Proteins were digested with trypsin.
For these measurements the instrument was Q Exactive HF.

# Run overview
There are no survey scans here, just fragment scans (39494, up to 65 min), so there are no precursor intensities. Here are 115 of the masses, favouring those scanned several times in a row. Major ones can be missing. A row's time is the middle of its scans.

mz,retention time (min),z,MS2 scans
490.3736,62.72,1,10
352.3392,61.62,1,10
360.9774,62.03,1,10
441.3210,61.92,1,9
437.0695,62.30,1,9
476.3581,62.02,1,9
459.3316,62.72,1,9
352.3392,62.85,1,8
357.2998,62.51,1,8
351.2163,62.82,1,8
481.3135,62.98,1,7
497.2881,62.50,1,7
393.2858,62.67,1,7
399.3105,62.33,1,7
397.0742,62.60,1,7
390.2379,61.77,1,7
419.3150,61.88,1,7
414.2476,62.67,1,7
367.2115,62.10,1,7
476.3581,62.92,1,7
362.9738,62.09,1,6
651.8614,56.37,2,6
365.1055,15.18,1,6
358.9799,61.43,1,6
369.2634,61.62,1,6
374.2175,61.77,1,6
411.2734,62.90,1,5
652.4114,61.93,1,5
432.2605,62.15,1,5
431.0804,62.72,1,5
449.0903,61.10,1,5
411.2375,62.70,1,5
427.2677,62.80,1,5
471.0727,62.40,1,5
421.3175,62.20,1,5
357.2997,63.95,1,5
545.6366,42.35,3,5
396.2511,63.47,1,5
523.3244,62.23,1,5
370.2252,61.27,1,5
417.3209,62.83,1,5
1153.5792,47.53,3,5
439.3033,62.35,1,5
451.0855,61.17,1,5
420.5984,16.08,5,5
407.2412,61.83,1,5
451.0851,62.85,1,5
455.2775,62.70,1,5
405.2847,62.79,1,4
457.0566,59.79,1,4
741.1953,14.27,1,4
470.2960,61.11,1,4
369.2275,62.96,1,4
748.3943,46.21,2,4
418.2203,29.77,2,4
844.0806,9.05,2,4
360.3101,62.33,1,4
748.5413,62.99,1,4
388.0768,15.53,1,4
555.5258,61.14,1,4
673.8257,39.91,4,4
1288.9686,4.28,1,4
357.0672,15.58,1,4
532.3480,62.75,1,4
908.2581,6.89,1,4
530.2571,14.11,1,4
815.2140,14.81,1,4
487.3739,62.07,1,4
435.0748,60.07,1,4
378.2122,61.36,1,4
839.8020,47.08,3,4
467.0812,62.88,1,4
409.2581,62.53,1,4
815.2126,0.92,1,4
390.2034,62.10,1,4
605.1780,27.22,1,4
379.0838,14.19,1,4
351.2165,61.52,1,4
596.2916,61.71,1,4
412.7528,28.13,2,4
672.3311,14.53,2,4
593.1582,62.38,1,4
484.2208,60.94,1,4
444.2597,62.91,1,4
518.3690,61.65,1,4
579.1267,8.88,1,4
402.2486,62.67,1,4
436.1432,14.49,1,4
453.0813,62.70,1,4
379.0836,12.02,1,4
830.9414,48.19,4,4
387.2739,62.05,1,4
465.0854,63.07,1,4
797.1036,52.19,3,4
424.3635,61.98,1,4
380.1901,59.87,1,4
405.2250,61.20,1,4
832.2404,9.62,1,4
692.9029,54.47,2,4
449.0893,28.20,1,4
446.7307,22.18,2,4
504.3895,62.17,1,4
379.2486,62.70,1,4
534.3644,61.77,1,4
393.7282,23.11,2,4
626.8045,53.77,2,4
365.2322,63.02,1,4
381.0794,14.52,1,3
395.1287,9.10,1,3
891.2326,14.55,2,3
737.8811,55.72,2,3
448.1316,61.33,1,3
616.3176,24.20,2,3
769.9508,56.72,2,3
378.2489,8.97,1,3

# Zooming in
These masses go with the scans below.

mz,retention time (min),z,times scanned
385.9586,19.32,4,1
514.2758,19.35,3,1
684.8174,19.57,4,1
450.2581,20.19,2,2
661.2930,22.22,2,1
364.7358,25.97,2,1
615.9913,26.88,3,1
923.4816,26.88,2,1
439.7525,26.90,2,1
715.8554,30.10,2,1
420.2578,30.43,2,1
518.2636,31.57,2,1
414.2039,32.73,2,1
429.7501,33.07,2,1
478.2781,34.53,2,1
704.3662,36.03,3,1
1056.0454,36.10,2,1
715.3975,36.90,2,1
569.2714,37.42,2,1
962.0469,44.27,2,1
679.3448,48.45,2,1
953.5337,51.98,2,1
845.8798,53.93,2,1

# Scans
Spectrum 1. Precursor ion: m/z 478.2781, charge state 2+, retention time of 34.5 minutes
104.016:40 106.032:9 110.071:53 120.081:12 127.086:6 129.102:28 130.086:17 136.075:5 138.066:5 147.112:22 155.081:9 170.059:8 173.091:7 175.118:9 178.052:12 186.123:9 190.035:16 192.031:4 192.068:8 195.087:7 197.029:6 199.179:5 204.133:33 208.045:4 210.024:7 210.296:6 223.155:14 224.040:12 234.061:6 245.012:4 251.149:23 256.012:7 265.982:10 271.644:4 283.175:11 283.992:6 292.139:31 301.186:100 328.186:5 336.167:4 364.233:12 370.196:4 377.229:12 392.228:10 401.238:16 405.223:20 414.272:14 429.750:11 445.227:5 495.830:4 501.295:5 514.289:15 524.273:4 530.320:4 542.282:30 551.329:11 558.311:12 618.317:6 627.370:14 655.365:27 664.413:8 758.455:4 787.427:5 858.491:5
Leading candidate: PGHIHLPGK, 99%
Fragment matches:
104.016 40 n/a
106.032 9 n/a
110.071 53 Imm-H
120.081 12 n/a
127.086 6 a2
129.102 28 y1-H2O
130.086 17 y1-NH3
136.075 5 n/a
138.066 5 n/a
147.112 22 y1
155.081 9 b2
170.059 8 n/a
173.091 7 n/a
175.118 9 n/a
178.052 12 n/a
186.123 9 y2-H2O
190.035 16 n/a
192.031 4 n/a
192.068 8 n/a
195.087 7 int. GH
197.029 6 n/a
199.179 5 n/a
204.133 33 y2
208.045 4 n/a
210.024 7 n/a
210.296 6 n/a
223.155 14 int. HI-CO
224.040 12 n/a
234.061 6 n/a
245.012 4 n/a
251.149 23 int. HI
256.012 7 n/a
265.982 10 n/a
271.644 4 b5²⁺
283.175 11 y3-H2O
283.992 6 n/a
292.139 31 b3
301.186 100 y3
328.186 5 b6²⁺
336.167 4 n/a
364.233 12 int. IHL
370.196 4 n/a
377.229 12 a4
392.228 10 n/a
401.238 16 y7²⁺
405.223 20 b4
414.272 14 y4
429.750 11 y8²⁺
445.227 5 int. GHIH
495.830 4 n/a
501.295 5 int. HIHL
514.289 15 a5
524.273 4 b5-H2O
530.320 4 n/a
542.282 30 b5
551.329 11 y5
558.311 12 n/a
618.317 6 n/a
627.370 14 a6
655.365 27 b6
664.413 8 y6
758.455 4 n/a
787.427 5 n/a
858.491 5 y8

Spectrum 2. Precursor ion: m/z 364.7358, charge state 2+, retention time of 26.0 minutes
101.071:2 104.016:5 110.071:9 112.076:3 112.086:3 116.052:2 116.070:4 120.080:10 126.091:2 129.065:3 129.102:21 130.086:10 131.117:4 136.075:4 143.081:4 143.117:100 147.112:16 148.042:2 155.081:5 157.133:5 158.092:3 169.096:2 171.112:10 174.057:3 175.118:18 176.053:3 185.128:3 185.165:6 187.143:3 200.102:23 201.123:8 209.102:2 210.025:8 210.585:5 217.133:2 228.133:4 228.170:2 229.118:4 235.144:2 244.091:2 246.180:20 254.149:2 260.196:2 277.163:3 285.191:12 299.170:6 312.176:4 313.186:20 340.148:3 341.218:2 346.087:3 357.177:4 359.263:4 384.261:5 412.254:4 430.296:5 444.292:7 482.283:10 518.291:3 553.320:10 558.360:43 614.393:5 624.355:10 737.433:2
Leading candidate: GIGAAIVK, 99%
Fragment matches:
101.071 2 int. GA-CO
104.016 5 n/a
110.071 9 n/a
112.076 3 n/a
112.086 3 n/a
116.052 2 n/a
116.070 4 n/a
120.080 10 n/a
126.091 2 n/a
129.065 3 int. GA
129.102 21 y1-H2O
130.086 10 y1-NH3
131.117 4 n/a
136.075 4 n/a
143.081 4 int. AA
143.117 100 a2
147.112 16 y1
148.042 2 n/a
155.081 5 n/a
157.133 5 int. AI-CO
158.092 3 n/a
169.096 2 n/a
171.112 10 b2
174.057 3 n/a
175.118 18 n/a
176.053 3 n/a
185.128 3 int. AI
185.165 6 n/a
187.143 3 n/a
200.102 23 int. GAA
201.123 8 n/a
209.102 2 n/a
210.025 8 n/a
210.585 5 n/a
217.133 2 n/a
228.133 4 b3
228.170 2 y2-H2O
229.118 4 n/a
235.144 2 n/a
244.091 2 n/a
246.180 20 y2
254.149 2 n/a
260.196 2 n/a
277.163 3 n/a
285.191 12 n/a
299.170 6 b4
312.176 4 n/a
313.186 20 int. IGAA
340.148 3 n/a
341.218 2 n/a
346.087 3 n/a
357.177 4 n/a
359.263 4 y3
384.261 5 n/a
412.254 4 n/a
430.296 5 y4
444.292 7 n/a
482.283 10 n/a
518.291 3 n/a
553.320 10 n/a
558.360 43 y6
614.393 5 n/a
624.355 10 n/a
737.433 2 n/a

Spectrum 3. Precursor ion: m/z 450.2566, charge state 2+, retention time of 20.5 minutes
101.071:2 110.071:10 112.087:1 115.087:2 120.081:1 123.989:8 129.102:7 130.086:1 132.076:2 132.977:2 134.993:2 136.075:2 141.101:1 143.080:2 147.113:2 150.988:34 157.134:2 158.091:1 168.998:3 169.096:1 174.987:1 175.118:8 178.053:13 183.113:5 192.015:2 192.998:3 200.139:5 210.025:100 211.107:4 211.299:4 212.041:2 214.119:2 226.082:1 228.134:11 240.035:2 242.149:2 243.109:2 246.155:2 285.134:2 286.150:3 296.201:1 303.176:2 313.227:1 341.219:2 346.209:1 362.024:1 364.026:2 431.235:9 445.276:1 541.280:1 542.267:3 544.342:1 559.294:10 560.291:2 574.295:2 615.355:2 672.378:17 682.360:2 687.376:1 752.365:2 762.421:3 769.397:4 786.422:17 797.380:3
Leading candidate: INLQQQR, 99%
Fragment matches:
101.071 2 Imm-Q
110.071 10 n/a
112.087 1 Imm-R-NH3
115.087 2 n/a
120.081 1 n/a
123.989 8 n/a
129.102 7 n/a
130.086 1 n/a
132.076 2 n/a
132.977 2 n/a
134.993 2 n/a
136.075 2 n/a
141.101 1 n/a
143.080 2 n/a
147.113 2 n/a
150.988 34 n/a
157.134 2 n/a
158.091 1 y1-NH3
168.998 3 n/a
169.096 1 n/a
174.987 1 n/a
175.118 8 y1
178.053 13 n/a
183.113 5 n/a
192.015 2 n/a
192.998 3 n/a
200.139 5 a2
210.025 100 n/a
211.107 4 b2-NH3
211.299 4 n/a
212.041 2 n/a
214.119 2 n/a
226.082 1 n/a
228.134 11 b2
240.035 2 n/a
242.149 2 n/a
243.109 2 n/a
246.155 2 n/a
285.134 2 n/a
286.150 3 y2-NH3
296.201 1 n/a
303.176 2 y2
313.227 1 a3
341.219 2 b3
346.209 1 n/a
362.024 1 n/a
364.026 2 n/a
431.235 9 y3
445.276 1 n/a
541.280 1 y4-H2O
542.267 3 y4-NH3
544.342 1 n/a
559.294 10 y4
560.291 2 n/a
574.295 2 n/a
615.355 2 n/a
672.378 17 y5
682.360 2 n/a
687.376 1 n/a
752.365 2 n/a
762.421 3 n/a
769.397 4 y6-NH3
786.422 17 y6
797.380 3 n/a

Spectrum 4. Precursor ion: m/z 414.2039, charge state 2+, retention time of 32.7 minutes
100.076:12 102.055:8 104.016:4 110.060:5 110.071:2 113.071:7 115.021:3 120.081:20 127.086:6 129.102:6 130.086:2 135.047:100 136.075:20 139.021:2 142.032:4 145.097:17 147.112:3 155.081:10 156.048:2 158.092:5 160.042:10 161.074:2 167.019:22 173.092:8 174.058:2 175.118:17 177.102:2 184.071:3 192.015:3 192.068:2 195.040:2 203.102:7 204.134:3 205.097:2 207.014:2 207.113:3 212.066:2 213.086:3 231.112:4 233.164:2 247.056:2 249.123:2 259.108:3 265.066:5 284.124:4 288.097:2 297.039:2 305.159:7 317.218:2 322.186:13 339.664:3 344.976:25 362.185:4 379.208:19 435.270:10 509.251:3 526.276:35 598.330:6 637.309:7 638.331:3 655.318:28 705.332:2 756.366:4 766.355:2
Leading candidate: ATEFGFR, 98%
Fragment matches:
100.076 12 n/a
102.055 8 Imm-E
104.016 4 n/a
110.060 5 n/a
110.071 2 n/a
113.071 7 n/a
115.021 3 n/a
120.081 20 Imm-F
127.086 6 n/a
129.102 6 n/a
130.086 2 n/a
135.047 100 n/a
136.075 20 n/a
139.021 2 n/a
142.032 4 n/a
145.097 17 a2
147.112 3 n/a
155.081 10 b2-H2O
156.048 2 n/a
158.092 5 y1-NH3
160.042 10 n/a
161.074 2 n/a
167.019 22 n/a
173.092 8 b2
174.058 2 n/a
175.118 17 y1
177.102 2 n/a
184.071 3 n/a
192.015 3 n/a
192.068 2 n/a
195.040 2 n/a
203.102 7 n/a
204.134 3 n/a
205.097 2 n/a
207.014 2 n/a
207.113 3 n/a
212.066 2 n/a
213.086 3 n/a
231.112 4 n/a
233.164 2 n/a
247.056 2 n/a
249.123 2 n/a
259.108 3 n/a
265.066 5 n/a
284.124 4 b3-H2O
288.097 2 n/a
297.039 2 n/a
305.159 7 y2-NH3
317.218 2 n/a
322.186 13 y2
339.664 3 n/a
344.976 25 n/a
362.185 4 y3-NH3
379.208 19 y3
435.270 10 n/a
509.251 3 y4-NH3
526.276 35 y4
598.330 6 n/a
637.309 7 y5-H2O
638.331 3 n/a
655.318 28 y5
705.332 2 n/a
756.366 4 y6
766.355 2 n/a

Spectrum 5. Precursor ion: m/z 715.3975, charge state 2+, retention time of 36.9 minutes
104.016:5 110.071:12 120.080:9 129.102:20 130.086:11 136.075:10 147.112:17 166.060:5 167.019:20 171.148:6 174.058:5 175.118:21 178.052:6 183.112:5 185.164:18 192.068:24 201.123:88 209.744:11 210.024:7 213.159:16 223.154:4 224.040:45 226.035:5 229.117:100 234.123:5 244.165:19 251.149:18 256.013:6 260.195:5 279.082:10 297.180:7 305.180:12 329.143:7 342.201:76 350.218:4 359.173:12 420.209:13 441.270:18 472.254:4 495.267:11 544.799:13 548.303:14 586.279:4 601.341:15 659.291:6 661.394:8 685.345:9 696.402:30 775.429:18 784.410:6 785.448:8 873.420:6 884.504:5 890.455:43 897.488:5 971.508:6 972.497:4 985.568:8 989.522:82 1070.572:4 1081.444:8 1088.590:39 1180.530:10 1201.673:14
Leading candidate: DILVVDNLKDGTK, 99%
Fragment matches:
104.016 5 n/a
110.071 12 n/a
120.080 9 n/a
129.102 20 y1-H2O
130.086 11 y1-NH3
136.075 10 n/a
147.112 17 y1
166.060 5 n/a
167.019 20 n/a
171.148 6 n/a
174.058 5 n/a
175.118 21 n/a
178.052 6 n/a
183.112 5 n/a
185.164 18 int. LV-CO
192.068 24 n/a
201.123 88 a2
209.744 11 n/a
210.024 7 n/a
213.159 16 int. LV
223.154 4 n/a
224.040 45 n/a
226.035 5 n/a
229.117 100 b2
234.123 5 n/a
244.165 19 n/a
251.149 18 n/a
256.013 6 n/a
260.195 5 n/a
279.082 10 n/a
297.180 7 n/a
305.180 12 y3
329.143 7 int. VDN
342.201 76 b3
350.218 4 n/a
359.173 12 n/a
420.209 13 y4
441.270 18 b4
472.254 4 n/a
495.267 11 y9²⁺
544.799 13 y10²⁺
548.303 14 y5
586.279 4 n/a
601.341 15 y11²⁺
659.291 6 n/a
661.394 8 n/a
685.345 9 n/a
696.402 30 n/a
775.429 18 y7
784.410 6 n/a
785.448 8 n/a
873.420 6 y8-NH3
884.504 5 n/a
890.455 43 y8
897.488 5 n/a
971.508 6 y9-H2O
972.497 4 y9-NH3
985.568 8 n/a
989.522 82 y9
1070.572 4 y10-H2O
1081.444 8 n/a
1088.590 39 y10
1180.530 10 n/a
1201.673 14 y11

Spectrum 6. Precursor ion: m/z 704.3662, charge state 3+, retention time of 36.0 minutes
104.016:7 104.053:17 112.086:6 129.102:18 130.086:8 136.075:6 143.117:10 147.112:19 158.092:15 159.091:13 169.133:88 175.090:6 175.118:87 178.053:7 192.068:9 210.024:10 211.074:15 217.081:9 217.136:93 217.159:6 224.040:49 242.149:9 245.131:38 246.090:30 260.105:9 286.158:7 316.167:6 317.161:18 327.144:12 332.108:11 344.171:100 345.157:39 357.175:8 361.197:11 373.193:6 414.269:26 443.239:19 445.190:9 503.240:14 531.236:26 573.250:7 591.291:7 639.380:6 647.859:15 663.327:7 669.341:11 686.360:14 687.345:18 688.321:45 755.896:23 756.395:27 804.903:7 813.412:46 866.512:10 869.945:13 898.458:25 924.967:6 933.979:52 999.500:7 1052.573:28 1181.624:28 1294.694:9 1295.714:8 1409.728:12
Leading candidate: IMAGIDTDIEGEARPQPGIK, 99%
Fragment matches:
104.016 7 n/a
104.053 17 Imm-M
112.086 6 Imm-R-NH3
129.102 18 y1-H2O
130.086 8 y1-NH3
136.075 6 n/a
143.117 10 n/a
147.112 19 y1
158.092 15 n/a
159.091 13 n/a
169.133 88 n/a
175.090 6 n/a
175.118 87 n/a
178.053 7 n/a
192.068 9 n/a
210.024 10 n/a
211.074 15 n/a
217.081 9 n/a
217.136 93 a2
217.159 6 n/a
224.040 49 n/a
242.149 9 int. AGI
245.131 38 b2
246.090 30 n/a
260.105 9 int. MAG
286.158 7 n/a
316.167 6 b3
317.161 18 n/a
327.144 12 n/a
332.108 11 int. DTD
344.171 100 n/a
345.157 39 n/a
357.175 8 int. AGID
361.197 11 n/a
373.193 6 b4
414.269 26 y4
443.239 19 n/a
445.190 9 int. IDTD
503.240 14 n/a
531.236 26 n/a
573.250 7 n/a
591.291 7 n/a
639.380 6 y6
647.859 15 y12²⁺
663.327 7 n/a
669.341 11 n/a
686.360 14 n/a
687.345 18 n/a
688.321 45 n/a
755.896 23 y14²⁺
756.395 27 y14²⁺ iso1
804.903 7 y15-NH3²⁺
813.412 46 y15²⁺
866.512 10 y8
869.945 13 y16²⁺
898.458 25 y17²⁺
924.967 6 y18-H2O²⁺
933.979 52 y18²⁺
999.500 7 y19²⁺
1052.573 28 y10
1181.624 28 y11
1294.694 9 y12
1295.714 8 n/a
1409.728 12 y13

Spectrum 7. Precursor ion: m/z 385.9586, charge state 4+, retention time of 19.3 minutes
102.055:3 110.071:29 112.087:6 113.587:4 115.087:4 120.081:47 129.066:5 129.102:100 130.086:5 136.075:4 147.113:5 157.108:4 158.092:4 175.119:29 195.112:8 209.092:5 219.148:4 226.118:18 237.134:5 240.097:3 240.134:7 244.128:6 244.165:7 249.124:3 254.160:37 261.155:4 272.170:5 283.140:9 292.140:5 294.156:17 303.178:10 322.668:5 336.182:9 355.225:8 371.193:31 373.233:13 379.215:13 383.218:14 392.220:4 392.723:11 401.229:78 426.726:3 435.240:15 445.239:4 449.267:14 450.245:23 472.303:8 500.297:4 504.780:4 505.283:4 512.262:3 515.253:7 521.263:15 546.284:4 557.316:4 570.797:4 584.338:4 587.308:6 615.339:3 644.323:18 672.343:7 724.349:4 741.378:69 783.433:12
Leading candidate: RPFVGDKPGHFQR, 99%
Fragment matches:
102.055 3 n/a
110.071 29 Imm-H
112.087 6 Imm-R-NH3
113.587 4 n/a
115.087 4 n/a
120.081 47 Imm-F
129.066 5 n/a
129.102 100 n/a
130.086 5 n/a
136.075 4 n/a
147.113 5 n/a
157.108 4 y1-H2O
158.092 4 y1-NH3
175.119 29 y1
195.112 8 n/a
209.092 5 n/a
219.148 4 n/a
226.118 18 n/a
237.134 5 b2-NH3
240.097 3 n/a
240.134 7 n/a
244.128 6 int. DK
244.165 7 n/a
249.124 3 n/a
254.160 37 b2
261.155 4 n/a
272.170 5 n/a
283.140 9 n/a
292.140 5 int. PGH
294.156 17 y4²⁺
303.178 10 y2
322.668 5 y5²⁺
336.182 9 n/a
355.225 8 n/a
371.193 31 y6²⁺
373.233 13 a3
379.215 13 n/a
383.218 14 b3-H2O
392.220 4 n/a
392.723 11 n/a
401.229 78 b3
426.726 3 y7-NH3²⁺
435.240 15 y7²⁺
445.239 4 n/a
449.267 14 n/a
450.245 23 y3
472.303 8 a4
500.297 4 b4
504.780 4 n/a
505.283 4 n/a
512.262 3 y9-H2O²⁺
515.253 7 n/a
521.263 15 y9²⁺
546.284 4 b10²⁺
557.316 4 b5
570.797 4 y10²⁺
584.338 4 n/a
587.308 6 y4
615.339 3 n/a
644.323 18 y5
672.343 7 b6
724.349 4 y6-NH3
741.378 69 y6
783.433 12 n/a

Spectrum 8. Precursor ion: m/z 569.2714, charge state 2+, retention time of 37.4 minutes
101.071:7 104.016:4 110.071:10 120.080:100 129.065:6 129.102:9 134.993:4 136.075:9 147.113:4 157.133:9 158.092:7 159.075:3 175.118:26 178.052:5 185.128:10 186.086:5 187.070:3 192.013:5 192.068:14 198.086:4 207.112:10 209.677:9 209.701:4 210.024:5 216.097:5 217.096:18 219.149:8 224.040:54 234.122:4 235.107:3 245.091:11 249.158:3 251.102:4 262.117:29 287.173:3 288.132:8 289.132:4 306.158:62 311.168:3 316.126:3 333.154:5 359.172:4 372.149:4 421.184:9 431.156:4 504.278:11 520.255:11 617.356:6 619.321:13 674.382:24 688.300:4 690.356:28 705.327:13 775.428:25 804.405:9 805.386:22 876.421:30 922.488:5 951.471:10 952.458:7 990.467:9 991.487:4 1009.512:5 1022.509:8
Leading candidate: FNADAVVDMR, 99%
Fragment matches:
101.071 7 n/a
104.016 4 n/a
110.071 10 n/a
120.080 100 Imm-F
129.065 6 n/a
129.102 9 n/a
134.993 4 n/a
136.075 9 n/a
147.113 4 n/a
157.133 9 n/a
158.092 7 y1-NH3
159.075 3 int. AD-CO
175.118 26 y1
178.052 5 n/a
185.128 10 n/a
186.086 5 int. NA
187.070 3 int. AD
192.013 5 n/a
192.068 14 n/a
198.086 4 n/a
207.112 10 n/a
209.677 9 n/a
209.701 4 n/a
210.024 5 n/a
216.097 5 n/a
217.096 18 n/a
219.149 8 n/a
224.040 54 n/a
234.122 4 a2
235.107 3 n/a
245.091 11 b2-NH3
249.158 3 n/a
251.102 4 n/a
262.117 29 b2
287.173 3 n/a
288.132 8 n/a
289.132 4 y2-NH3
306.158 62 y2
311.168 3 n/a
316.126 3 b3-NH3
333.154 5 b3
359.172 4 n/a
372.149 4 int. NADA
421.184 9 y3
431.156 4 b4-NH3
504.278 11 n/a
520.255 11 y4
617.356 6 n/a
619.321 13 y5
674.382 24 n/a
688.300 4 n/a
690.356 28 y6
705.327 13 n/a
775.428 25 n/a
804.405 9 n/a
805.386 22 y7
876.421 30 y8
922.488 5 n/a
951.471 10 n/a
952.458 7 n/a
990.467 9 y9
991.487 4 n/a
1009.512 5 n/a
1022.509 8 n/a
Apparently also in the isolation window: GASFTGLSIER (2+), giving b2 129.065, b3 216.097, y4 504.278, y5 617.356, y6 674.382, y7 775.428

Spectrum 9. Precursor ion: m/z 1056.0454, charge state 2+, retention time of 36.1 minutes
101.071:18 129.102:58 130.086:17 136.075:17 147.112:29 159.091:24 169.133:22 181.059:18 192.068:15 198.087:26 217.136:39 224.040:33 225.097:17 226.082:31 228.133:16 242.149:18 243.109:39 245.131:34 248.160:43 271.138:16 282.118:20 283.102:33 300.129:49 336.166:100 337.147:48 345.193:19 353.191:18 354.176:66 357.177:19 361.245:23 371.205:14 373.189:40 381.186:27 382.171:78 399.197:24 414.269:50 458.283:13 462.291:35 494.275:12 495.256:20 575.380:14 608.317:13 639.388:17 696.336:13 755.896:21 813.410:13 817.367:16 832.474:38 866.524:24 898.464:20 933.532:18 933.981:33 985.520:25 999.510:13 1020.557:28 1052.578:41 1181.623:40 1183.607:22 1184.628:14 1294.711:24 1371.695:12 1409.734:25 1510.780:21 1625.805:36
Same neutral mass as scan 6, at another charge and at about the same time. Shared peaks include scan 6's y11, y12, y13, y14²⁺, y15²⁺, y17²⁺, y18²⁺ and y19²⁺.
Leading candidate: IMAGIDTDIEGEARPQPGIK, 99%
Fragment matches:
101.071 18 Imm-Q
129.102 58 y1-H2O
130.086 17 y1-NH3
136.075 17 n/a
147.112 29 y1
159.091 24 n/a
169.133 22 n/a
181.059 18 n/a
192.068 15 n/a
198.087 26 n/a
217.136 39 a2
224.040 33 n/a
225.097 17 n/a
226.082 31 n/a
228.133 16 n/a
242.149 18 int. AGI
243.109 39 n/a
245.131 34 b2
248.160 43 n/a
271.138 16 n/a
282.118 20 n/a
283.102 33 n/a
300.129 49 n/a
336.166 100 n/a
337.147 48 n/a
345.193 19 a4
353.191 18 n/a
354.176 66 n/a
357.177 19 int. AGID
361.245 23 n/a
371.205 14 n/a
373.189 40 b4
381.186 27 n/a
382.171 78 n/a
399.197 24 n/a
414.269 50 y4
458.283 13 n/a
462.291 35 n/a
494.275 12 n/a
495.256 20 n/a
575.380 14 n/a
608.317 13 n/a
639.388 17 y6
696.336 13 n/a
755.896 21 y14²⁺
813.410 13 y15²⁺
817.367 16 b8
832.474 38 n/a
866.524 24 y8
898.464 20 y17²⁺
933.532 18 n/a
933.981 33 y18²⁺
985.520 25 n/a
999.510 13 y19²⁺
1020.557 28 n/a
1052.578 41 y10
1181.623 40 y11
1183.607 22 n/a
1184.628 14 n/a
1294.711 24 y12
1371.695 12 n/a
1409.734 25 y13
1510.780 21 y14
1625.805 36 y15

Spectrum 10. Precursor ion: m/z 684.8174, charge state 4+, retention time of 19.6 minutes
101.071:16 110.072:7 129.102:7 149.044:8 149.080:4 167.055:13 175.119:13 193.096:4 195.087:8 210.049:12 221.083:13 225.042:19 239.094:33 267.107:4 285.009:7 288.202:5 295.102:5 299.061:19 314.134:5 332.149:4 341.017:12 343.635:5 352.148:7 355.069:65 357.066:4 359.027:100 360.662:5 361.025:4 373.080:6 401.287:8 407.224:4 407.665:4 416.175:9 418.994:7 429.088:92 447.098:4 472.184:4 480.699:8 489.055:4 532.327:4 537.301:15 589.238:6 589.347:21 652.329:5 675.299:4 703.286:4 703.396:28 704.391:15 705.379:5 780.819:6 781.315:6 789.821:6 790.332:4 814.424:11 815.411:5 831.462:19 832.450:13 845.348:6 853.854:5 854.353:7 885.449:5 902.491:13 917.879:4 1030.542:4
Leading candidate: GHHEQNQESDKNSSQQAQNGMLLR, 99%
Fragment matches:
101.071 16 Imm-Q
110.072 7 Imm-H
129.102 7 n/a
149.044 8 n/a
149.080 4 n/a
167.055 13 n/a
175.119 13 y1
193.096 4 n/a
195.087 8 b2
210.049 12 n/a
221.083 13 n/a
225.042 19 n/a
239.094 33 n/a
267.107 4 n/a
285.009 7 n/a
288.202 5 y2
295.102 5 n/a
299.061 19 n/a
314.134 5 b3-H2O
332.149 4 b3
341.017 12 n/a
343.635 5 b6-NH3²⁺
352.148 7 b6²⁺
355.069 65 n/a
357.066 4 n/a
359.027 100 n/a
360.662 5 n/a
361.025 4 n/a
373.080 6 n/a
401.287 8 y3
407.224 4 n/a
407.665 4 b7-NH3²⁺
416.175 9 b7²⁺
418.994 7 n/a
429.088 92 n/a
447.098 4 n/a
472.184 4 b8-NH3²⁺
480.699 8 b8²⁺
489.055 4 n/a
532.327 4 y4
537.301 15 n/a
589.238 6 b5
589.347 21 y5
652.329 5 n/a
675.299 4 n/a
703.286 4 b6
703.396 28 y6
704.391 15 n/a
705.379 5 n/a
780.819 6 b14-H2O²⁺
781.315 6 b14-NH3²⁺
789.821 6 b14²⁺
790.332 4 n/a
814.424 11 y7-NH3
815.411 5 n/a
831.462 19 y7
832.450 13 n/a
845.348 6 b15-NH3²⁺
853.854 5 b15²⁺
854.353 7 b15²⁺ iso1
885.449 5 y8-NH3
902.491 13 y8
917.879 4 b16²⁺
1030.542 4 y9

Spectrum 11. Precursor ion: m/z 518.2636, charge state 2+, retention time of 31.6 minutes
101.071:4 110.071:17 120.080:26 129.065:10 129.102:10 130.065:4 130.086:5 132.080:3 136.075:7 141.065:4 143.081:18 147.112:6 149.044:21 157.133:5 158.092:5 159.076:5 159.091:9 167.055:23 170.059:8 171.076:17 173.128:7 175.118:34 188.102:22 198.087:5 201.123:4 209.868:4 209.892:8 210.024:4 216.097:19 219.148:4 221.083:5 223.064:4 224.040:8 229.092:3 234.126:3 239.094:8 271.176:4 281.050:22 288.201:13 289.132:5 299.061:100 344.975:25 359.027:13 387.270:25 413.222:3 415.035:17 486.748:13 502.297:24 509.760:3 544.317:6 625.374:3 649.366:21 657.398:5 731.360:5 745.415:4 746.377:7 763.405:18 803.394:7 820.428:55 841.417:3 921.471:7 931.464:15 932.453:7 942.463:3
Leading candidate: NTGNFDVIR, 99%
Fragment matches:
101.071 4 n/a
110.071 17 n/a
120.080 26 Imm-F
129.065 10 n/a
129.102 10 n/a
130.065 4 n/a
130.086 5 n/a
132.080 3 n/a
136.075 7 n/a
141.065 4 n/a
143.081 18 n/a
147.112 6 n/a
149.044 21 n/a
157.133 5 n/a
158.092 5 y1-NH3
159.076 5 n/a
159.091 9 n/a
167.055 23 n/a
170.059 8 n/a
171.076 17 n/a
173.128 7 n/a
175.118 34 y1
188.102 22 a2
198.087 5 b2-H2O
201.123 4 n/a
209.868 4 n/a
209.892 8 n/a
210.024 4 n/a
216.097 19 b2
219.148 4 n/a
221.083 5 n/a
223.064 4 n/a
224.040 8 n/a
229.092 3 n/a
234.126 3 n/a
239.094 8 n/a
271.176 4 y2-NH3
281.050 22 n/a
288.201 13 y2
289.132 5 n/a
299.061 100 n/a
344.975 25 n/a
359.027 13 n/a
387.270 25 y3
413.222 3 n/a
415.035 17 n/a
486.748 13 n/a
502.297 24 y4
509.760 3 n/a
544.317 6 n/a
625.374 3 n/a
649.366 21 y5
657.398 5 n/a
731.360 5 n/a
745.415 4 n/a
746.377 7 y6-NH3
763.405 18 y6
803.394 7 y7-NH3
820.428 55 y7
841.417 3 n/a
921.471 7 y8
931.464 15 n/a
932.453 7 n/a
942.463 3 n/a

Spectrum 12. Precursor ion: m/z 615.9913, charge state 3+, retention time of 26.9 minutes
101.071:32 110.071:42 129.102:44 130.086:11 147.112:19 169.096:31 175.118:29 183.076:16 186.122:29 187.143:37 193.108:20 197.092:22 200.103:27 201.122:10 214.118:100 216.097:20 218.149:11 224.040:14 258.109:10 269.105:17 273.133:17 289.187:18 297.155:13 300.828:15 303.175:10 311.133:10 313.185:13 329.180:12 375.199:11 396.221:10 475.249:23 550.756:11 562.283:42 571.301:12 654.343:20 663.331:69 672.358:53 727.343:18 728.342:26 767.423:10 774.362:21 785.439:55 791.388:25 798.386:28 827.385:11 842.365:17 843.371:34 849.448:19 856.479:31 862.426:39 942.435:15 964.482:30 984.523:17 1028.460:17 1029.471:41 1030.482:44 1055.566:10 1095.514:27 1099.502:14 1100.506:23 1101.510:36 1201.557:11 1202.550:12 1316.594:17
Leading candidate: KLVDDTIAQAQTSGEAAK, 99%
Fragment matches:
101.071 32 Imm-Q
110.071 42 n/a
129.102 44 y1-H2O
130.086 11 y1-NH3
147.112 19 y1
169.096 31 n/a
175.118 29 n/a
183.076 16 n/a
186.122 29 n/a
187.143 37 n/a
193.108 20 n/a
197.092 22 n/a
200.103 27 n/a
201.122 10 y2-NH3
214.118 100 n/a
216.097 20 n/a
218.149 11 y2
224.040 14 n/a
258.109 10 int. GEA
269.105 17 n/a
273.133 17 y6-NH3²⁺
289.187 18 y3
297.155 13 n/a
300.828 15 n/a
303.175 10 n/a
311.133 10 n/a
313.185 13 int. IAQ
329.180 12 n/a
375.199 11 n/a
396.221 10 n/a
475.249 23 y5
550.756 11 n/a
562.283 42 y6
571.301 12 b5
654.343 20 b6-H2O
663.331 69 y7
672.358 53 b6
727.343 18 n/a
728.342 26 n/a
767.423 10 b7-H2O
774.362 21 y8-NH3
785.439 55 b7
791.388 25 y8
798.386 28 n/a
827.385 11 n/a
842.365 17 n/a
843.371 34 n/a
849.448 19 n/a
856.479 31 b8
862.426 39 y9
942.435 15 n/a
964.482 30 n/a
984.523 17 b9
1028.460 17 n/a
1029.471 41 n/a
1030.482 44 n/a
1055.566 10 b10
1095.514 27 n/a
1099.502 14 n/a
1100.506 23 n/a
1101.510 36 n/a
1201.557 11 n/a
1202.550 12 n/a
1316.594 17 n/a

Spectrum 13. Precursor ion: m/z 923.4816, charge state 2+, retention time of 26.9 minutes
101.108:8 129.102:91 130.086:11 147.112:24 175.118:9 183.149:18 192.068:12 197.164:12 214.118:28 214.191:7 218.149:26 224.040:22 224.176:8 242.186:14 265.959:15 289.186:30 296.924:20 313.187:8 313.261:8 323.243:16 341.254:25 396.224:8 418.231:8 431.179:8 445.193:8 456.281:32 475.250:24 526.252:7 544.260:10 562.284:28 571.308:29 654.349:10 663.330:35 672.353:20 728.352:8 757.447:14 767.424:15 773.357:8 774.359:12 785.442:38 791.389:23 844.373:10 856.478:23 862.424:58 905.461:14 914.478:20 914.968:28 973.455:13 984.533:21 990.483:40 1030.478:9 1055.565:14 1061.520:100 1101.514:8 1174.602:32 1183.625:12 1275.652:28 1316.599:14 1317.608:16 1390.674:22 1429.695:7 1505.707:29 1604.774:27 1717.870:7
The same neutral mass as scan 12, at another charge and at about the same time. Shared peaks include that scan's y1, y2, y3, y5, y6, y7, y8 and y9.
Leading candidate: KLVDDTIAQAQTSGEAAK, 99%
Fragment matches:
101.108 8 a1
129.102 91 y1-H2O
130.086 11 y1-NH3
147.112 24 y1
175.118 9 n/a
183.149 18 n/a
192.068 12 n/a
197.164 12 n/a
214.118 28 n/a
214.191 7 a2
218.149 26 y2
224.040 22 n/a
224.176 8 b2-H2O
242.186 14 b2
265.959 15 n/a
289.186 30 y3
296.924 20 n/a
313.187 8 int. IAQ
313.261 8 a3
323.243 16 b3-H2O
341.254 25 b3
396.224 8 n/a
418.231 8 y4
431.179 8 int. VDDT
445.193 8 int. DDTI
456.281 32 b4
475.250 24 y5
526.252 7 n/a
544.260 10 n/a
562.284 28 y6
571.308 29 b5
654.349 10 b6-H2O
663.330 35 y7
672.353 20 b6
728.352 8 n/a
757.447 14 a7
767.424 15 b7-H2O
773.357 8 n/a
774.359 12 y8-NH3
785.442 38 b7
791.389 23 y8
844.373 10 n/a
856.478 23 b8
862.424 58 y9
905.461 14 n/a
914.478 20 parent-H2O²⁺
914.968 28 parent-NH3²⁺
973.455 13 y10-NH3
984.533 21 b9
990.483 40 y10
1030.478 9 n/a
1055.565 14 b10
1061.520 100 y11
1101.514 8 n/a
1174.602 32 y12
1183.625 12 b11
1275.652 28 y13
1316.599 14 n/a
1317.608 16 n/a
1390.674 22 y14
1429.695 7 n/a
1505.707 29 y15
1604.774 27 y16
1717.870 7 y17

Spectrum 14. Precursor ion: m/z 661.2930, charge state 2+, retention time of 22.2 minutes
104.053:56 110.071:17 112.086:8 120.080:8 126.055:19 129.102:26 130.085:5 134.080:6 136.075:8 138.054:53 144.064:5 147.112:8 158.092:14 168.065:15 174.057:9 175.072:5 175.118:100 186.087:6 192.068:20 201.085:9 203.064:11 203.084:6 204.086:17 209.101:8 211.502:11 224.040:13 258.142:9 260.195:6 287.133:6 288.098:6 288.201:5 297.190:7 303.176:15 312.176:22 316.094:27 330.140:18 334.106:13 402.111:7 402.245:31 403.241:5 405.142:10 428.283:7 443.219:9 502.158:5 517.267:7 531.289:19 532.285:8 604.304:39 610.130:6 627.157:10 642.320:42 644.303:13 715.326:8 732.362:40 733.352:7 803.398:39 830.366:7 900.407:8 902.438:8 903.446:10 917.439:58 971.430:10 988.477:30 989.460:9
Leading candidate: DSMANAQSDVGAR, 99%
Fragment matches:
104.053 56 Imm-M
110.071 17 n/a
112.086 8 Imm-R-NH3
120.080 8 n/a
126.055 19 n/a
129.102 26 n/a
130.085 5 n/a
134.080 6 n/a
136.075 8 n/a
138.054 53 n/a
144.064 5 n/a
147.112 8 n/a
158.092 14 y1-NH3
168.065 15 n/a
174.057 9 n/a
175.072 5 a2
175.118 100 y1
186.087 6 int. AN
192.068 20 n/a
201.085 9 n/a
203.064 11 b2
203.084 6 int. MA
204.086 17 n/a
209.101 8 n/a
211.502 11 n/a
224.040 13 n/a
258.142 9 n/a
260.195 6 n/a
287.133 6 int. AQS
288.098 6 n/a
288.201 5 n/a
297.190 7 n/a
303.176 15 y3
312.176 22 n/a
316.094 27 b3-H2O
330.140 18 n/a
334.106 13 b3
402.111 7 n/a
402.245 31 y4
403.241 5 n/a
405.142 10 b4
428.283 7 n/a
443.219 9 n/a
502.158 5 b5-NH3
517.267 7 y5
531.289 19 n/a
532.285 8 n/a
604.304 39 y6
610.130 6 n/a
627.157 10 n/a
642.320 42 n/a
644.303 13 n/a
715.326 8 y7-NH3
732.362 40 y7
733.352 7 n/a
803.398 39 y8
830.366 7 n/a
900.407 8 y9-NH3
902.438 8 n/a
903.446 10 n/a
917.439 58 y9
971.430 10 n/a
988.477 30 y10
989.460 9 n/a

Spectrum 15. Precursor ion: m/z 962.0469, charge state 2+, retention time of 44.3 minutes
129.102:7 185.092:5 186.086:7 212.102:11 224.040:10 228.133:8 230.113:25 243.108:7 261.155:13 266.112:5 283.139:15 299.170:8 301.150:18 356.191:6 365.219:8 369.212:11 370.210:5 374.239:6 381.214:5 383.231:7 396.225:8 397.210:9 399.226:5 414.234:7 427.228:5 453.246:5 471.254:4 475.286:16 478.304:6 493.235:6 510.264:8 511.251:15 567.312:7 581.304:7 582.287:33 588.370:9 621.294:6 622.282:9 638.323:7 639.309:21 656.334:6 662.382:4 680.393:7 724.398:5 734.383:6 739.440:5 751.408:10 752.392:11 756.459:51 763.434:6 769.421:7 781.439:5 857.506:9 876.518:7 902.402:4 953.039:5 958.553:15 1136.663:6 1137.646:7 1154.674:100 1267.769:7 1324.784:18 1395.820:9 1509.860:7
Leading candidate: QTALNAGLPVTTPALTINK, 99%
Fragment matches:
129.102 7 y1-H2O
185.092 5 n/a
186.086 7 int. NA
212.102 11 b2-H2O
224.040 10 n/a
228.133 8 int. LN
230.113 25 b2
243.108 7 int. NAG
261.155 13 y2
266.112 5 n/a
283.139 15 b3-H2O
299.170 8 int. ALN
301.150 18 b3
356.191 6 int. LNAG
365.219 8 n/a
369.212 11 n/a
370.210 5 int. ALNA
374.239 6 y3
381.214 5 n/a
383.231 7 n/a
396.225 8 b4-H2O
397.210 9 b4-NH3
399.226 5 n/a
414.234 7 b4
427.228 5 n/a
453.246 5 n/a
471.254 4 n/a
475.286 16 y4
478.304 6 n/a
493.235 6 n/a
510.264 8 b5-H2O
511.251 15 b5-NH3
567.312 7 int. PVTTPA
581.304 7 b6-H2O
582.287 33 b6-NH3
588.370 9 y5
621.294 6 n/a
622.282 9 n/a
638.323 7 b7-H2O
639.309 21 b7-NH3
656.334 6 b7
662.382 4 n/a
680.393 7 n/a
724.398 5 n/a
734.383 6 n/a
739.440 5 y7-NH3
751.408 10 b8-H2O
752.392 11 b8-NH3
756.459 51 y7
763.434 6 n/a
769.421 7 b8
781.439 5 n/a
857.506 9 y8
876.518 7 n/a
902.402 4 n/a
953.039 5 parent-H2O²⁺
958.553 15 y9
1136.663 6 y11-H2O
1137.646 7 y11-NH3
1154.674 100 y11
1267.769 7 y12
1324.784 18 y13
1395.820 9 y14
1509.860 7 y15

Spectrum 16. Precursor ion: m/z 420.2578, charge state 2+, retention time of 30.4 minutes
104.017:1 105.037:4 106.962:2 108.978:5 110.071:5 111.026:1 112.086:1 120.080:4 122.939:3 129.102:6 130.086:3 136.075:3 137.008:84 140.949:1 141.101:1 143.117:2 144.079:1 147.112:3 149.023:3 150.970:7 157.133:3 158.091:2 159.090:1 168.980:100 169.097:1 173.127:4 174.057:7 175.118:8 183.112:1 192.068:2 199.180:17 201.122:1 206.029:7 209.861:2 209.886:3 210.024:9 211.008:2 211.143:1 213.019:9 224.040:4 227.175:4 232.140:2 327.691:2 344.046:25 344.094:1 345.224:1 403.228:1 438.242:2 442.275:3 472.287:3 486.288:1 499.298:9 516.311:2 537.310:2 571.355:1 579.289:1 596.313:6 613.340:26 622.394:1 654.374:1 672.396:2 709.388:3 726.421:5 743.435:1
Leading candidate: LLNGPLGR, 99%
Fragment matches:
104.017 1 n/a
105.037 4 n/a
106.962 2 n/a
108.978 5 n/a
110.071 5 n/a
111.026 1 n/a
112.086 1 Imm-R-NH3
120.080 4 n/a
122.939 3 n/a
129.102 6 n/a
130.086 3 n/a
136.075 3 n/a
137.008 84 n/a
140.949 1 n/a
141.101 1 n/a
143.117 2 n/a
144.079 1 n/a
147.112 3 n/a
149.023 3 n/a
150.970 7 n/a
157.133 3 n/a
158.091 2 y1-NH3
159.090 1 n/a
168.980 100 n/a
169.097 1 n/a
173.127 4 n/a
174.057 7 n/a
175.118 8 y1
183.112 1 n/a
192.068 2 n/a
199.180 17 a2
201.122 1 n/a
206.029 7 n/a
209.861 2 n/a
209.886 3 n/a
210.024 9 n/a
211.008 2 n/a
211.143 1 n/a
213.019 9 n/a
224.040 4 n/a
227.175 4 b2
232.140 2 y2
327.691 2 n/a
344.046 25 n/a
344.094 1 n/a
345.224 1 y3
403.228 1 n/a
438.242 2 n/a
442.275 3 y4
472.287 3 n/a
486.288 1 n/a
499.298 9 y5
516.311 2 n/a
537.310 2 n/a
571.355 1 n/a
579.289 1 n/a
596.313 6 y6-NH3
613.340 26 y6
622.394 1 n/a
654.374 1 n/a
672.396 2 n/a
709.388 3 n/a
726.421 5 y7
743.435 1 n/a

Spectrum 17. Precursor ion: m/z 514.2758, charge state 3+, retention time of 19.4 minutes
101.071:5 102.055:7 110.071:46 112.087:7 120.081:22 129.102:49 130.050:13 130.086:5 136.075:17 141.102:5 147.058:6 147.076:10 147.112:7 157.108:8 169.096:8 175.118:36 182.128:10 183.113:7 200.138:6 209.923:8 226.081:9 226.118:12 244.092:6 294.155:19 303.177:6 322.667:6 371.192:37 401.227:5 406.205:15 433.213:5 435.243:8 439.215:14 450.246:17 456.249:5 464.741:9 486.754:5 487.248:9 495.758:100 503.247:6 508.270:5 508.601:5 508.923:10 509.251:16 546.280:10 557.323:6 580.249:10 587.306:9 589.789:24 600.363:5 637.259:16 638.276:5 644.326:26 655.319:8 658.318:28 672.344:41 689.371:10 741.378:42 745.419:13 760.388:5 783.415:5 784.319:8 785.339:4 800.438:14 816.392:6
The same neutral mass as scan 7, at another charge and at about the same time. Shared peaks include scan 7's y3, y4, y4²⁺, y5, y5²⁺, y6, y6²⁺ and y7²⁺.
Leading candidate: RPFVGDKPGHFQR, 99%
Fragment matches:
101.071 5 Imm-Q
102.055 7 n/a
110.071 46 Imm-H
112.087 7 Imm-R-NH3
120.081 22 Imm-F
129.102 49 n/a
130.050 13 n/a
130.086 5 n/a
136.075 17 n/a
141.102 5 n/a
147.058 6 n/a
147.076 10 n/a
147.112 7 n/a
157.108 8 y1-H2O
169.096 8 n/a
175.118 36 y1
182.128 10 n/a
183.113 7 n/a
200.138 6 n/a
209.923 8 n/a
226.081 9 n/a
226.118 12 n/a
244.092 6 n/a
294.155 19 y4²⁺
303.177 6 y2
322.667 6 y5²⁺
371.192 37 y6²⁺
401.227 5 b3
406.205 15 n/a
433.213 5 y3-NH3
435.243 8 y7²⁺
439.215 14 n/a
450.246 17 y3
456.249 5 n/a
464.741 9 n/a
486.754 5 n/a
487.248 9 n/a
495.758 100 n/a
503.247 6 n/a
508.270 5 parent-H2O³⁺
508.601 5 parent-NH3³⁺
508.923 10 n/a
509.251 16 n/a
546.280 10 n/a
557.323 6 b5
580.249 10 n/a
587.306 9 y4
589.789 24 n/a
600.363 5 n/a
637.259 16 n/a
638.276 5 n/a
644.326 26 y5
655.319 8 b6-NH3
658.318 28 n/a
672.344 41 b6
689.371 10 n/a
741.378 42 y6
745.419 13 n/a
760.388 5 n/a
783.415 5 b7-NH3
784.319 8 n/a
785.339 4 n/a
800.438 14 b7
816.392 6 n/a

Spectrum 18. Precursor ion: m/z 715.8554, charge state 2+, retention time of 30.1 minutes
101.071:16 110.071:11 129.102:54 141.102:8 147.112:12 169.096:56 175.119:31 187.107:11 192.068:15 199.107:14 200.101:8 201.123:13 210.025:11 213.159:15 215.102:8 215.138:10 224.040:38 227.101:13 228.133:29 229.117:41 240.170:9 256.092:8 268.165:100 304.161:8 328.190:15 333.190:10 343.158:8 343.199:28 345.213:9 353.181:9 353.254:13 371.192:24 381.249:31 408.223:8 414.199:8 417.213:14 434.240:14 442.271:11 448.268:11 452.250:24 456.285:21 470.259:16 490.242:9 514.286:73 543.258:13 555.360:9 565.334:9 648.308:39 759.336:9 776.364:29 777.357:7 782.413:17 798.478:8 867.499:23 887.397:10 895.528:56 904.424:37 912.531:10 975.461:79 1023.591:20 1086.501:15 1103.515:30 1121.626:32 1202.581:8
Leading candidate: IDVQAQQGTWER, 99%
Fragment matches:
101.071 16 Imm-Q
110.071 11 n/a
129.102 54 n/a
141.102 8 n/a
147.112 12 n/a
169.096 56 n/a
175.119 31 y1
187.107 11 n/a
192.068 15 n/a
199.107 14 n/a
200.101 8 n/a
201.123 13 a2
210.025 11 n/a
213.159 15 n/a
215.102 8 n/a
215.138 10 n/a
224.040 38 n/a
227.101 13 n/a
228.133 29 n/a
229.117 41 b2
240.170 9 n/a
256.092 8 n/a
268.165 100 n/a
304.161 8 y2
328.190 15 b3
333.190 10 n/a
343.158 8 int. DVQ
343.199 28 n/a
345.213 9 n/a
353.181 9 n/a
353.254 13 n/a
371.192 24 n/a
381.249 31 n/a
408.223 8 n/a
414.199 8 int. DVQA
417.213 14 n/a
434.240 14 n/a
442.271 11 n/a
448.268 11 n/a
452.250 24 n/a
456.285 21 n/a
470.259 16 n/a
490.242 9 y3
514.286 73 n/a
543.258 13 y9-H2O²⁺
555.360 9 n/a
565.334 9 n/a
648.308 39 y5
759.336 9 y6-NH3
776.364 29 y6
777.357 7 n/a
782.413 17 n/a
798.478 8 n/a
867.499 23 n/a
887.397 10 y7-NH3
895.528 56 n/a
904.424 37 y7
912.531 10 n/a
975.461 79 y8
1023.591 20 n/a
1086.501 15 y9-NH3
1103.515 30 y9
1121.626 32 n/a
1202.581 8 y10
Apparently also in the isolation window: LETRPANIKPEPGSVLVAPR (3+), giving y5 555.360, b7 782.413, y8 798.478, y9 895.528, b9 1023.591, y11 1121.626

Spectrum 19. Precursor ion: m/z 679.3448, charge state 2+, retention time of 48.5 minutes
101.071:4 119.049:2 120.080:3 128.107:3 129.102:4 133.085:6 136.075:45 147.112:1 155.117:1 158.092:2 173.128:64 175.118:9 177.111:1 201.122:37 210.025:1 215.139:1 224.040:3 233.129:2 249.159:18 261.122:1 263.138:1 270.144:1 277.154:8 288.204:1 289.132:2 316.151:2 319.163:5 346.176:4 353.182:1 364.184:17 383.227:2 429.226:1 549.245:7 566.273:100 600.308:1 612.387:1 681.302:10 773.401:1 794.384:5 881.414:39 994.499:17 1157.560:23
Leading candidate: TVYLSLDPYMR, 99%
Fragment matches:
101.071 4 n/a
119.049 2 n/a
120.080 3 n/a
128.107 3 n/a
129.102 4 n/a
133.085 6 n/a
136.075 45 Imm-Y
147.112 1 n/a
155.117 1 n/a
158.092 2 y1-NH3
173.128 64 a2
175.118 9 y1
177.111 1 n/a
201.122 37 b2
210.025 1 n/a
215.139 1 n/a
224.040 3 n/a
233.129 2 int. PY-CO
249.159 18 int. YL-CO
261.122 1 int. PY
263.138 1 int. VY
270.144 1 n/a
277.154 8 int. YL
288.204 1 n/a
289.132 2 y2-NH3
316.151 2 int. SLD
319.163 5 n/a
346.176 4 b3-H2O
353.182 1 n/a
364.184 17 b3
383.227 2 n/a
429.226 1 n/a
549.245 7 y4-NH3
566.273 100 y4
600.308 1 n/a
612.387 1 n/a
681.302 10 y5
773.401 1 n/a
794.384 5 y6
881.414 39 y7
994.499 17 y8
1157.560 23 y9

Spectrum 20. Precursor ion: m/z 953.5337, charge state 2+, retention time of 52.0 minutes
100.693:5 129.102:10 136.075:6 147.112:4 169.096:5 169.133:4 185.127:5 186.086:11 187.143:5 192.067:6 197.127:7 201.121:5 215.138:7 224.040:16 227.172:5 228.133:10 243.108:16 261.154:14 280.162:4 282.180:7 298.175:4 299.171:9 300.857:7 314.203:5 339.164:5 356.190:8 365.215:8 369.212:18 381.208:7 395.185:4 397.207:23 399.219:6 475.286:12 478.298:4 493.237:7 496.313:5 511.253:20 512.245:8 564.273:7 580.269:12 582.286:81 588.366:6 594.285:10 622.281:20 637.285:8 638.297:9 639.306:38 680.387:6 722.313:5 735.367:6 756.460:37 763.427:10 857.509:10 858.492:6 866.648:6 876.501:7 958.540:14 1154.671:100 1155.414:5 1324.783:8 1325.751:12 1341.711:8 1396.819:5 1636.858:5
Against scan 15, this peptide measures about 17.03 Da lighter. The peaks in common include that scan's y2, y4, y5, y7, y8, y9, y11 and y13. Shifted by that mass: scan 15's b4 to 397.207, b7 to 639.306.
Leading candidate: [Gln->pyro-Glu]-QTALNAGLPVTTPALTINK, 99%
Fragment matches:
100.693 5 n/a
129.102 10 y1-H2O
136.075 6 n/a
147.112 4 y1
169.096 5 int. PA
169.133 4 int. PV-CO
185.127 5 int. AL
186.086 11 int. NA
187.143 5 int. LT-CO
192.067 6 n/a
197.127 7 int. PV
201.121 5 int. VT
215.138 7 int. LT
224.040 16 n/a
227.172 5 n/a
228.133 10 int. LN
243.108 16 int. NAG
261.154 14 y2
280.162 4 int. PVT-H2O
282.180 7 int. PAL
298.175 4 int. PVT
299.171 9 int. ALN
300.857 7 n/a
314.203 5 n/a
339.164 5 n/a
356.190 8 int. LNAG
365.215 8 n/a
369.212 18 a4
381.208 7 n/a
395.185 4 n/a
397.207 23 b4
399.219 6 int. PVTT
475.286 12 y4
478.298 4 n/a
493.237 7 b5-H2O
496.313 5 int. PALTI
511.253 20 b5
512.245 8 n/a
564.273 7 b6-H2O
580.269 12 n/a
582.286 81 b6
588.366 6 y5
594.285 10 n/a
622.281 20 b7-NH3
637.285 8 n/a
638.297 9 n/a
639.306 38 b7
680.387 6 n/a
722.313 5 n/a
735.367 6 b8-NH3
756.460 37 y7
763.427 10 n/a
857.509 10 y8
858.492 6 n/a
866.648 6 n/a
876.501 7 n/a
958.540 14 y9
1154.671 100 y11
1155.414 5 n/a
1324.783 8 y13
1325.751 12 n/a
1341.711 8 n/a
1396.819 5 n/a
1636.858 5 n/a

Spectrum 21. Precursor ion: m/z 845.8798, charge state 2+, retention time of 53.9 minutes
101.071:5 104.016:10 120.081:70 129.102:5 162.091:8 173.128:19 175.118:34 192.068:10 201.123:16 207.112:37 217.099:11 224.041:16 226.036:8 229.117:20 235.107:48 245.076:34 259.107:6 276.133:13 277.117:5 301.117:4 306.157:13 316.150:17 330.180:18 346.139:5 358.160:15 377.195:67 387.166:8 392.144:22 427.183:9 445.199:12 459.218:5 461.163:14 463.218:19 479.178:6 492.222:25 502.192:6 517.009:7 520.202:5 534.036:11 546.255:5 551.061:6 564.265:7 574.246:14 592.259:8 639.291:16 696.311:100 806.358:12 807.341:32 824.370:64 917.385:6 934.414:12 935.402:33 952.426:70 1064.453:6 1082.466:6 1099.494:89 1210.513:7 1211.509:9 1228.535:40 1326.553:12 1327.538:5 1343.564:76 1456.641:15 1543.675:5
Leading candidate: FSIDEFQQGFDAMR, 99%
Fragment matches:
101.071 5 Imm-Q
104.016 10 n/a
120.081 70 Imm-F
129.102 5 n/a
162.091 8 n/a
173.128 19 int. SI-CO
175.118 34 y1
192.068 10 n/a
201.123 16 int. SI
207.112 37 a2
217.099 11 b2-H2O
224.041 16 n/a
226.036 8 n/a
229.117 20 int. ID
235.107 48 b2
245.076 34 int. DE
259.107 6 int. EF-H2O
276.133 13 int. FQ
277.117 5 int. EF
301.117 4 n/a
306.157 13 y2
316.150 17 int. SID
330.180 18 b3-H2O
346.139 5 n/a
358.160 15 int. IDE
377.195 67 y3
387.166 8 n/a
392.144 22 int. DEF
427.183 9 n/a
445.199 12 n/a
459.218 5 n/a
461.163 14 n/a
463.218 19 b4
479.178 6 n/a
492.222 25 y4
502.192 6 n/a
517.009 7 n/a
520.202 5 int. DEFQ
534.036 11 n/a
546.255 5 n/a
551.061 6 n/a
564.265 7 a5
574.246 14 b5-H2O
592.259 8 b5
639.291 16 y5
696.311 100 y6
806.358 12 y7-H2O
807.341 32 y7-NH3
824.370 64 y7
917.385 6 n/a
934.414 12 y8-H2O
935.402 33 y8-NH3
952.426 70 y8
1064.453 6 n/a
1082.466 6 y9-NH3
1099.494 89 y9
1210.513 7 n/a
1211.509 9 y10-NH3
1228.535 40 y10
1326.553 12 n/a
1327.538 5 n/a
1343.564 76 y11
1456.641 15 y12
1543.675 5 y13

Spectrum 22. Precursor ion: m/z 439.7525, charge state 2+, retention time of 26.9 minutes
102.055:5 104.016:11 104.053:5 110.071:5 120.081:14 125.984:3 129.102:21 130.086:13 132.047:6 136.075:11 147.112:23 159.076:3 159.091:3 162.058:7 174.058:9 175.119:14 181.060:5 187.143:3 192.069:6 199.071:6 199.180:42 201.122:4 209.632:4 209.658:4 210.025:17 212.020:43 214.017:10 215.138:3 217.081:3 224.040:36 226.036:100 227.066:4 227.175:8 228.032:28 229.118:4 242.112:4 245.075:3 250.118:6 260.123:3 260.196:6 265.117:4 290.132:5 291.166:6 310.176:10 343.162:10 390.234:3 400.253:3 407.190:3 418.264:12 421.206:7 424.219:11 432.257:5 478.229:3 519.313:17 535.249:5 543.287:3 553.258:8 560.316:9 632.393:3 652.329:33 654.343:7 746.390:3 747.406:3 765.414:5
Leading candidate: LIVENYK, 99%
Fragment matches:
102.055 5 Imm-E
104.016 11 n/a
104.053 5 n/a
110.071 5 n/a
120.081 14 n/a
125.984 3 n/a
129.102 21 y1-H2O
130.086 13 y1-NH3
132.047 6 n/a
136.075 11 Imm-Y
147.112 23 y1
159.076 3 n/a
159.091 3 n/a
162.058 7 n/a
174.058 9 n/a
175.119 14 n/a
181.060 5 n/a
187.143 3 n/a
192.069 6 n/a
199.071 6 n/a
199.180 42 a2
201.122 4 n/a
209.632 4 n/a
209.658 4 n/a
210.025 17 n/a
212.020 43 n/a
214.017 10 n/a
215.138 3 n/a
217.081 3 n/a
224.040 36 n/a
226.036 100 n/a
227.066 4 n/a
227.175 8 b2
228.032 28 n/a
229.118 4 n/a
242.112 4 n/a
245.075 3 n/a
250.118 6 n/a
260.123 3 n/a
260.196 6 n/a
265.117 4 n/a
290.132 5 n/a
291.166 6 n/a
310.176 10 y2
343.162 10 int. VEN
390.234 3 n/a
400.253 3 n/a
407.190 3 y3-NH3
418.264 12 n/a
421.206 7 n/a
424.219 11 y3
432.257 5 n/a
478.229 3 n/a
519.313 17 n/a
535.249 5 y4-H2O
543.287 3 n/a
553.258 8 y4
560.316 9 n/a
632.393 3 n/a
652.329 33 y5
654.343 7 n/a
746.390 3 n/a
747.406 3 y6-H2O
765.414 5 y6

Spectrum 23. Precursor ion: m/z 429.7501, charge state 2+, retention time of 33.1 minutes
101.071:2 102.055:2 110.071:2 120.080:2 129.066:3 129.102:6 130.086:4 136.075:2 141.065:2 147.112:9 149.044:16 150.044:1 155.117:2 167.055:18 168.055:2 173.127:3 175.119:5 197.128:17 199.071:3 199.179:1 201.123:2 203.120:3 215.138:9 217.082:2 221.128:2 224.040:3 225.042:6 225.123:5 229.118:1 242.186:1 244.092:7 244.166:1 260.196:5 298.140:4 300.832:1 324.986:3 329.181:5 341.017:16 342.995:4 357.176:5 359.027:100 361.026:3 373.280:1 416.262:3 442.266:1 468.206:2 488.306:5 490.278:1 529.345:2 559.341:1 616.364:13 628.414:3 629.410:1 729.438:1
Leading candidate: ELGADIIK, 98%
Fragment matches:
101.071 2 n/a
102.055 2 a1
110.071 2 n/a
120.080 2 n/a
129.066 3 n/a
129.102 6 y1-H2O
130.086 4 y1-NH3
136.075 2 n/a
141.065 2 n/a
147.112 9 y1
149.044 16 n/a
150.044 1 n/a
155.117 2 n/a
167.055 18 n/a
168.055 2 n/a
173.127 3 n/a
175.119 5 n/a
197.128 17 n/a
199.071 3 n/a
199.179 1 n/a
201.123 2 n/a
203.120 3 n/a
215.138 9 a2
217.082 2 n/a
221.128 2 n/a
224.040 3 n/a
225.042 6 n/a
225.123 5 b2-H2O
229.118 1 n/a
242.186 1 y2-H2O
244.092 7 n/a
244.166 1 n/a
260.196 5 y2
298.140 4 n/a
300.832 1 n/a
324.986 3 n/a
329.181 5 n/a
341.017 16 n/a
342.995 4 n/a
357.176 5 n/a
359.027 100 n/a
361.026 3 n/a
373.280 1 y3
416.262 3 n/a
442.266 1 n/a
468.206 2 b5-H2O
488.306 5 y4
490.278 1 n/a
529.345 2 n/a
559.341 1 y5
616.364 13 y6
628.414 3 n/a
629.410 1 n/a
729.438 1 n/a

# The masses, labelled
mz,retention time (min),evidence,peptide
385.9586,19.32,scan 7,RPFVGDKPGHFQR
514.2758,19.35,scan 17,RPFVGDKPGHFQR
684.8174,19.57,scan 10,GHHEQNQESDKNSSQQAQNGMLLR
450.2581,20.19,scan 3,INLQQQR
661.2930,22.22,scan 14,DSMANAQSDVGAR
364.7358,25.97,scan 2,GIGAAIVK
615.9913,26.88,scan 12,KLVDDTIAQAQTSGEAAK
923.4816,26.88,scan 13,KLVDDTIAQAQTSGEAAK
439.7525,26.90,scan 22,LIVENYK
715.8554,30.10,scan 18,IDVQAQQGTWER
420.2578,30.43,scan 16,LLNGPLGR
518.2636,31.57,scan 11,NTGNFDVIR
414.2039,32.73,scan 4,ATEFGFR
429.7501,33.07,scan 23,ELGADIIK
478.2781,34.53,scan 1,PGHIHLPGK
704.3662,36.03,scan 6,IMAGIDTDIEGEARPQPGIK
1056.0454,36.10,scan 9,IMAGIDTDIEGEARPQPGIK
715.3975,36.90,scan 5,DILVVDNLKDGTK
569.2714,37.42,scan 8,FNADAVVDMR
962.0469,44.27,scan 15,QTALNAGLPVTTPALTINK
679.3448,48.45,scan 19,TVYLSLDPYMR
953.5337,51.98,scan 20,[Gln->pyro-Glu]-QTALNAGLPVTTPALTINK
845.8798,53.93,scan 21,FSIDEFQQGFDAMR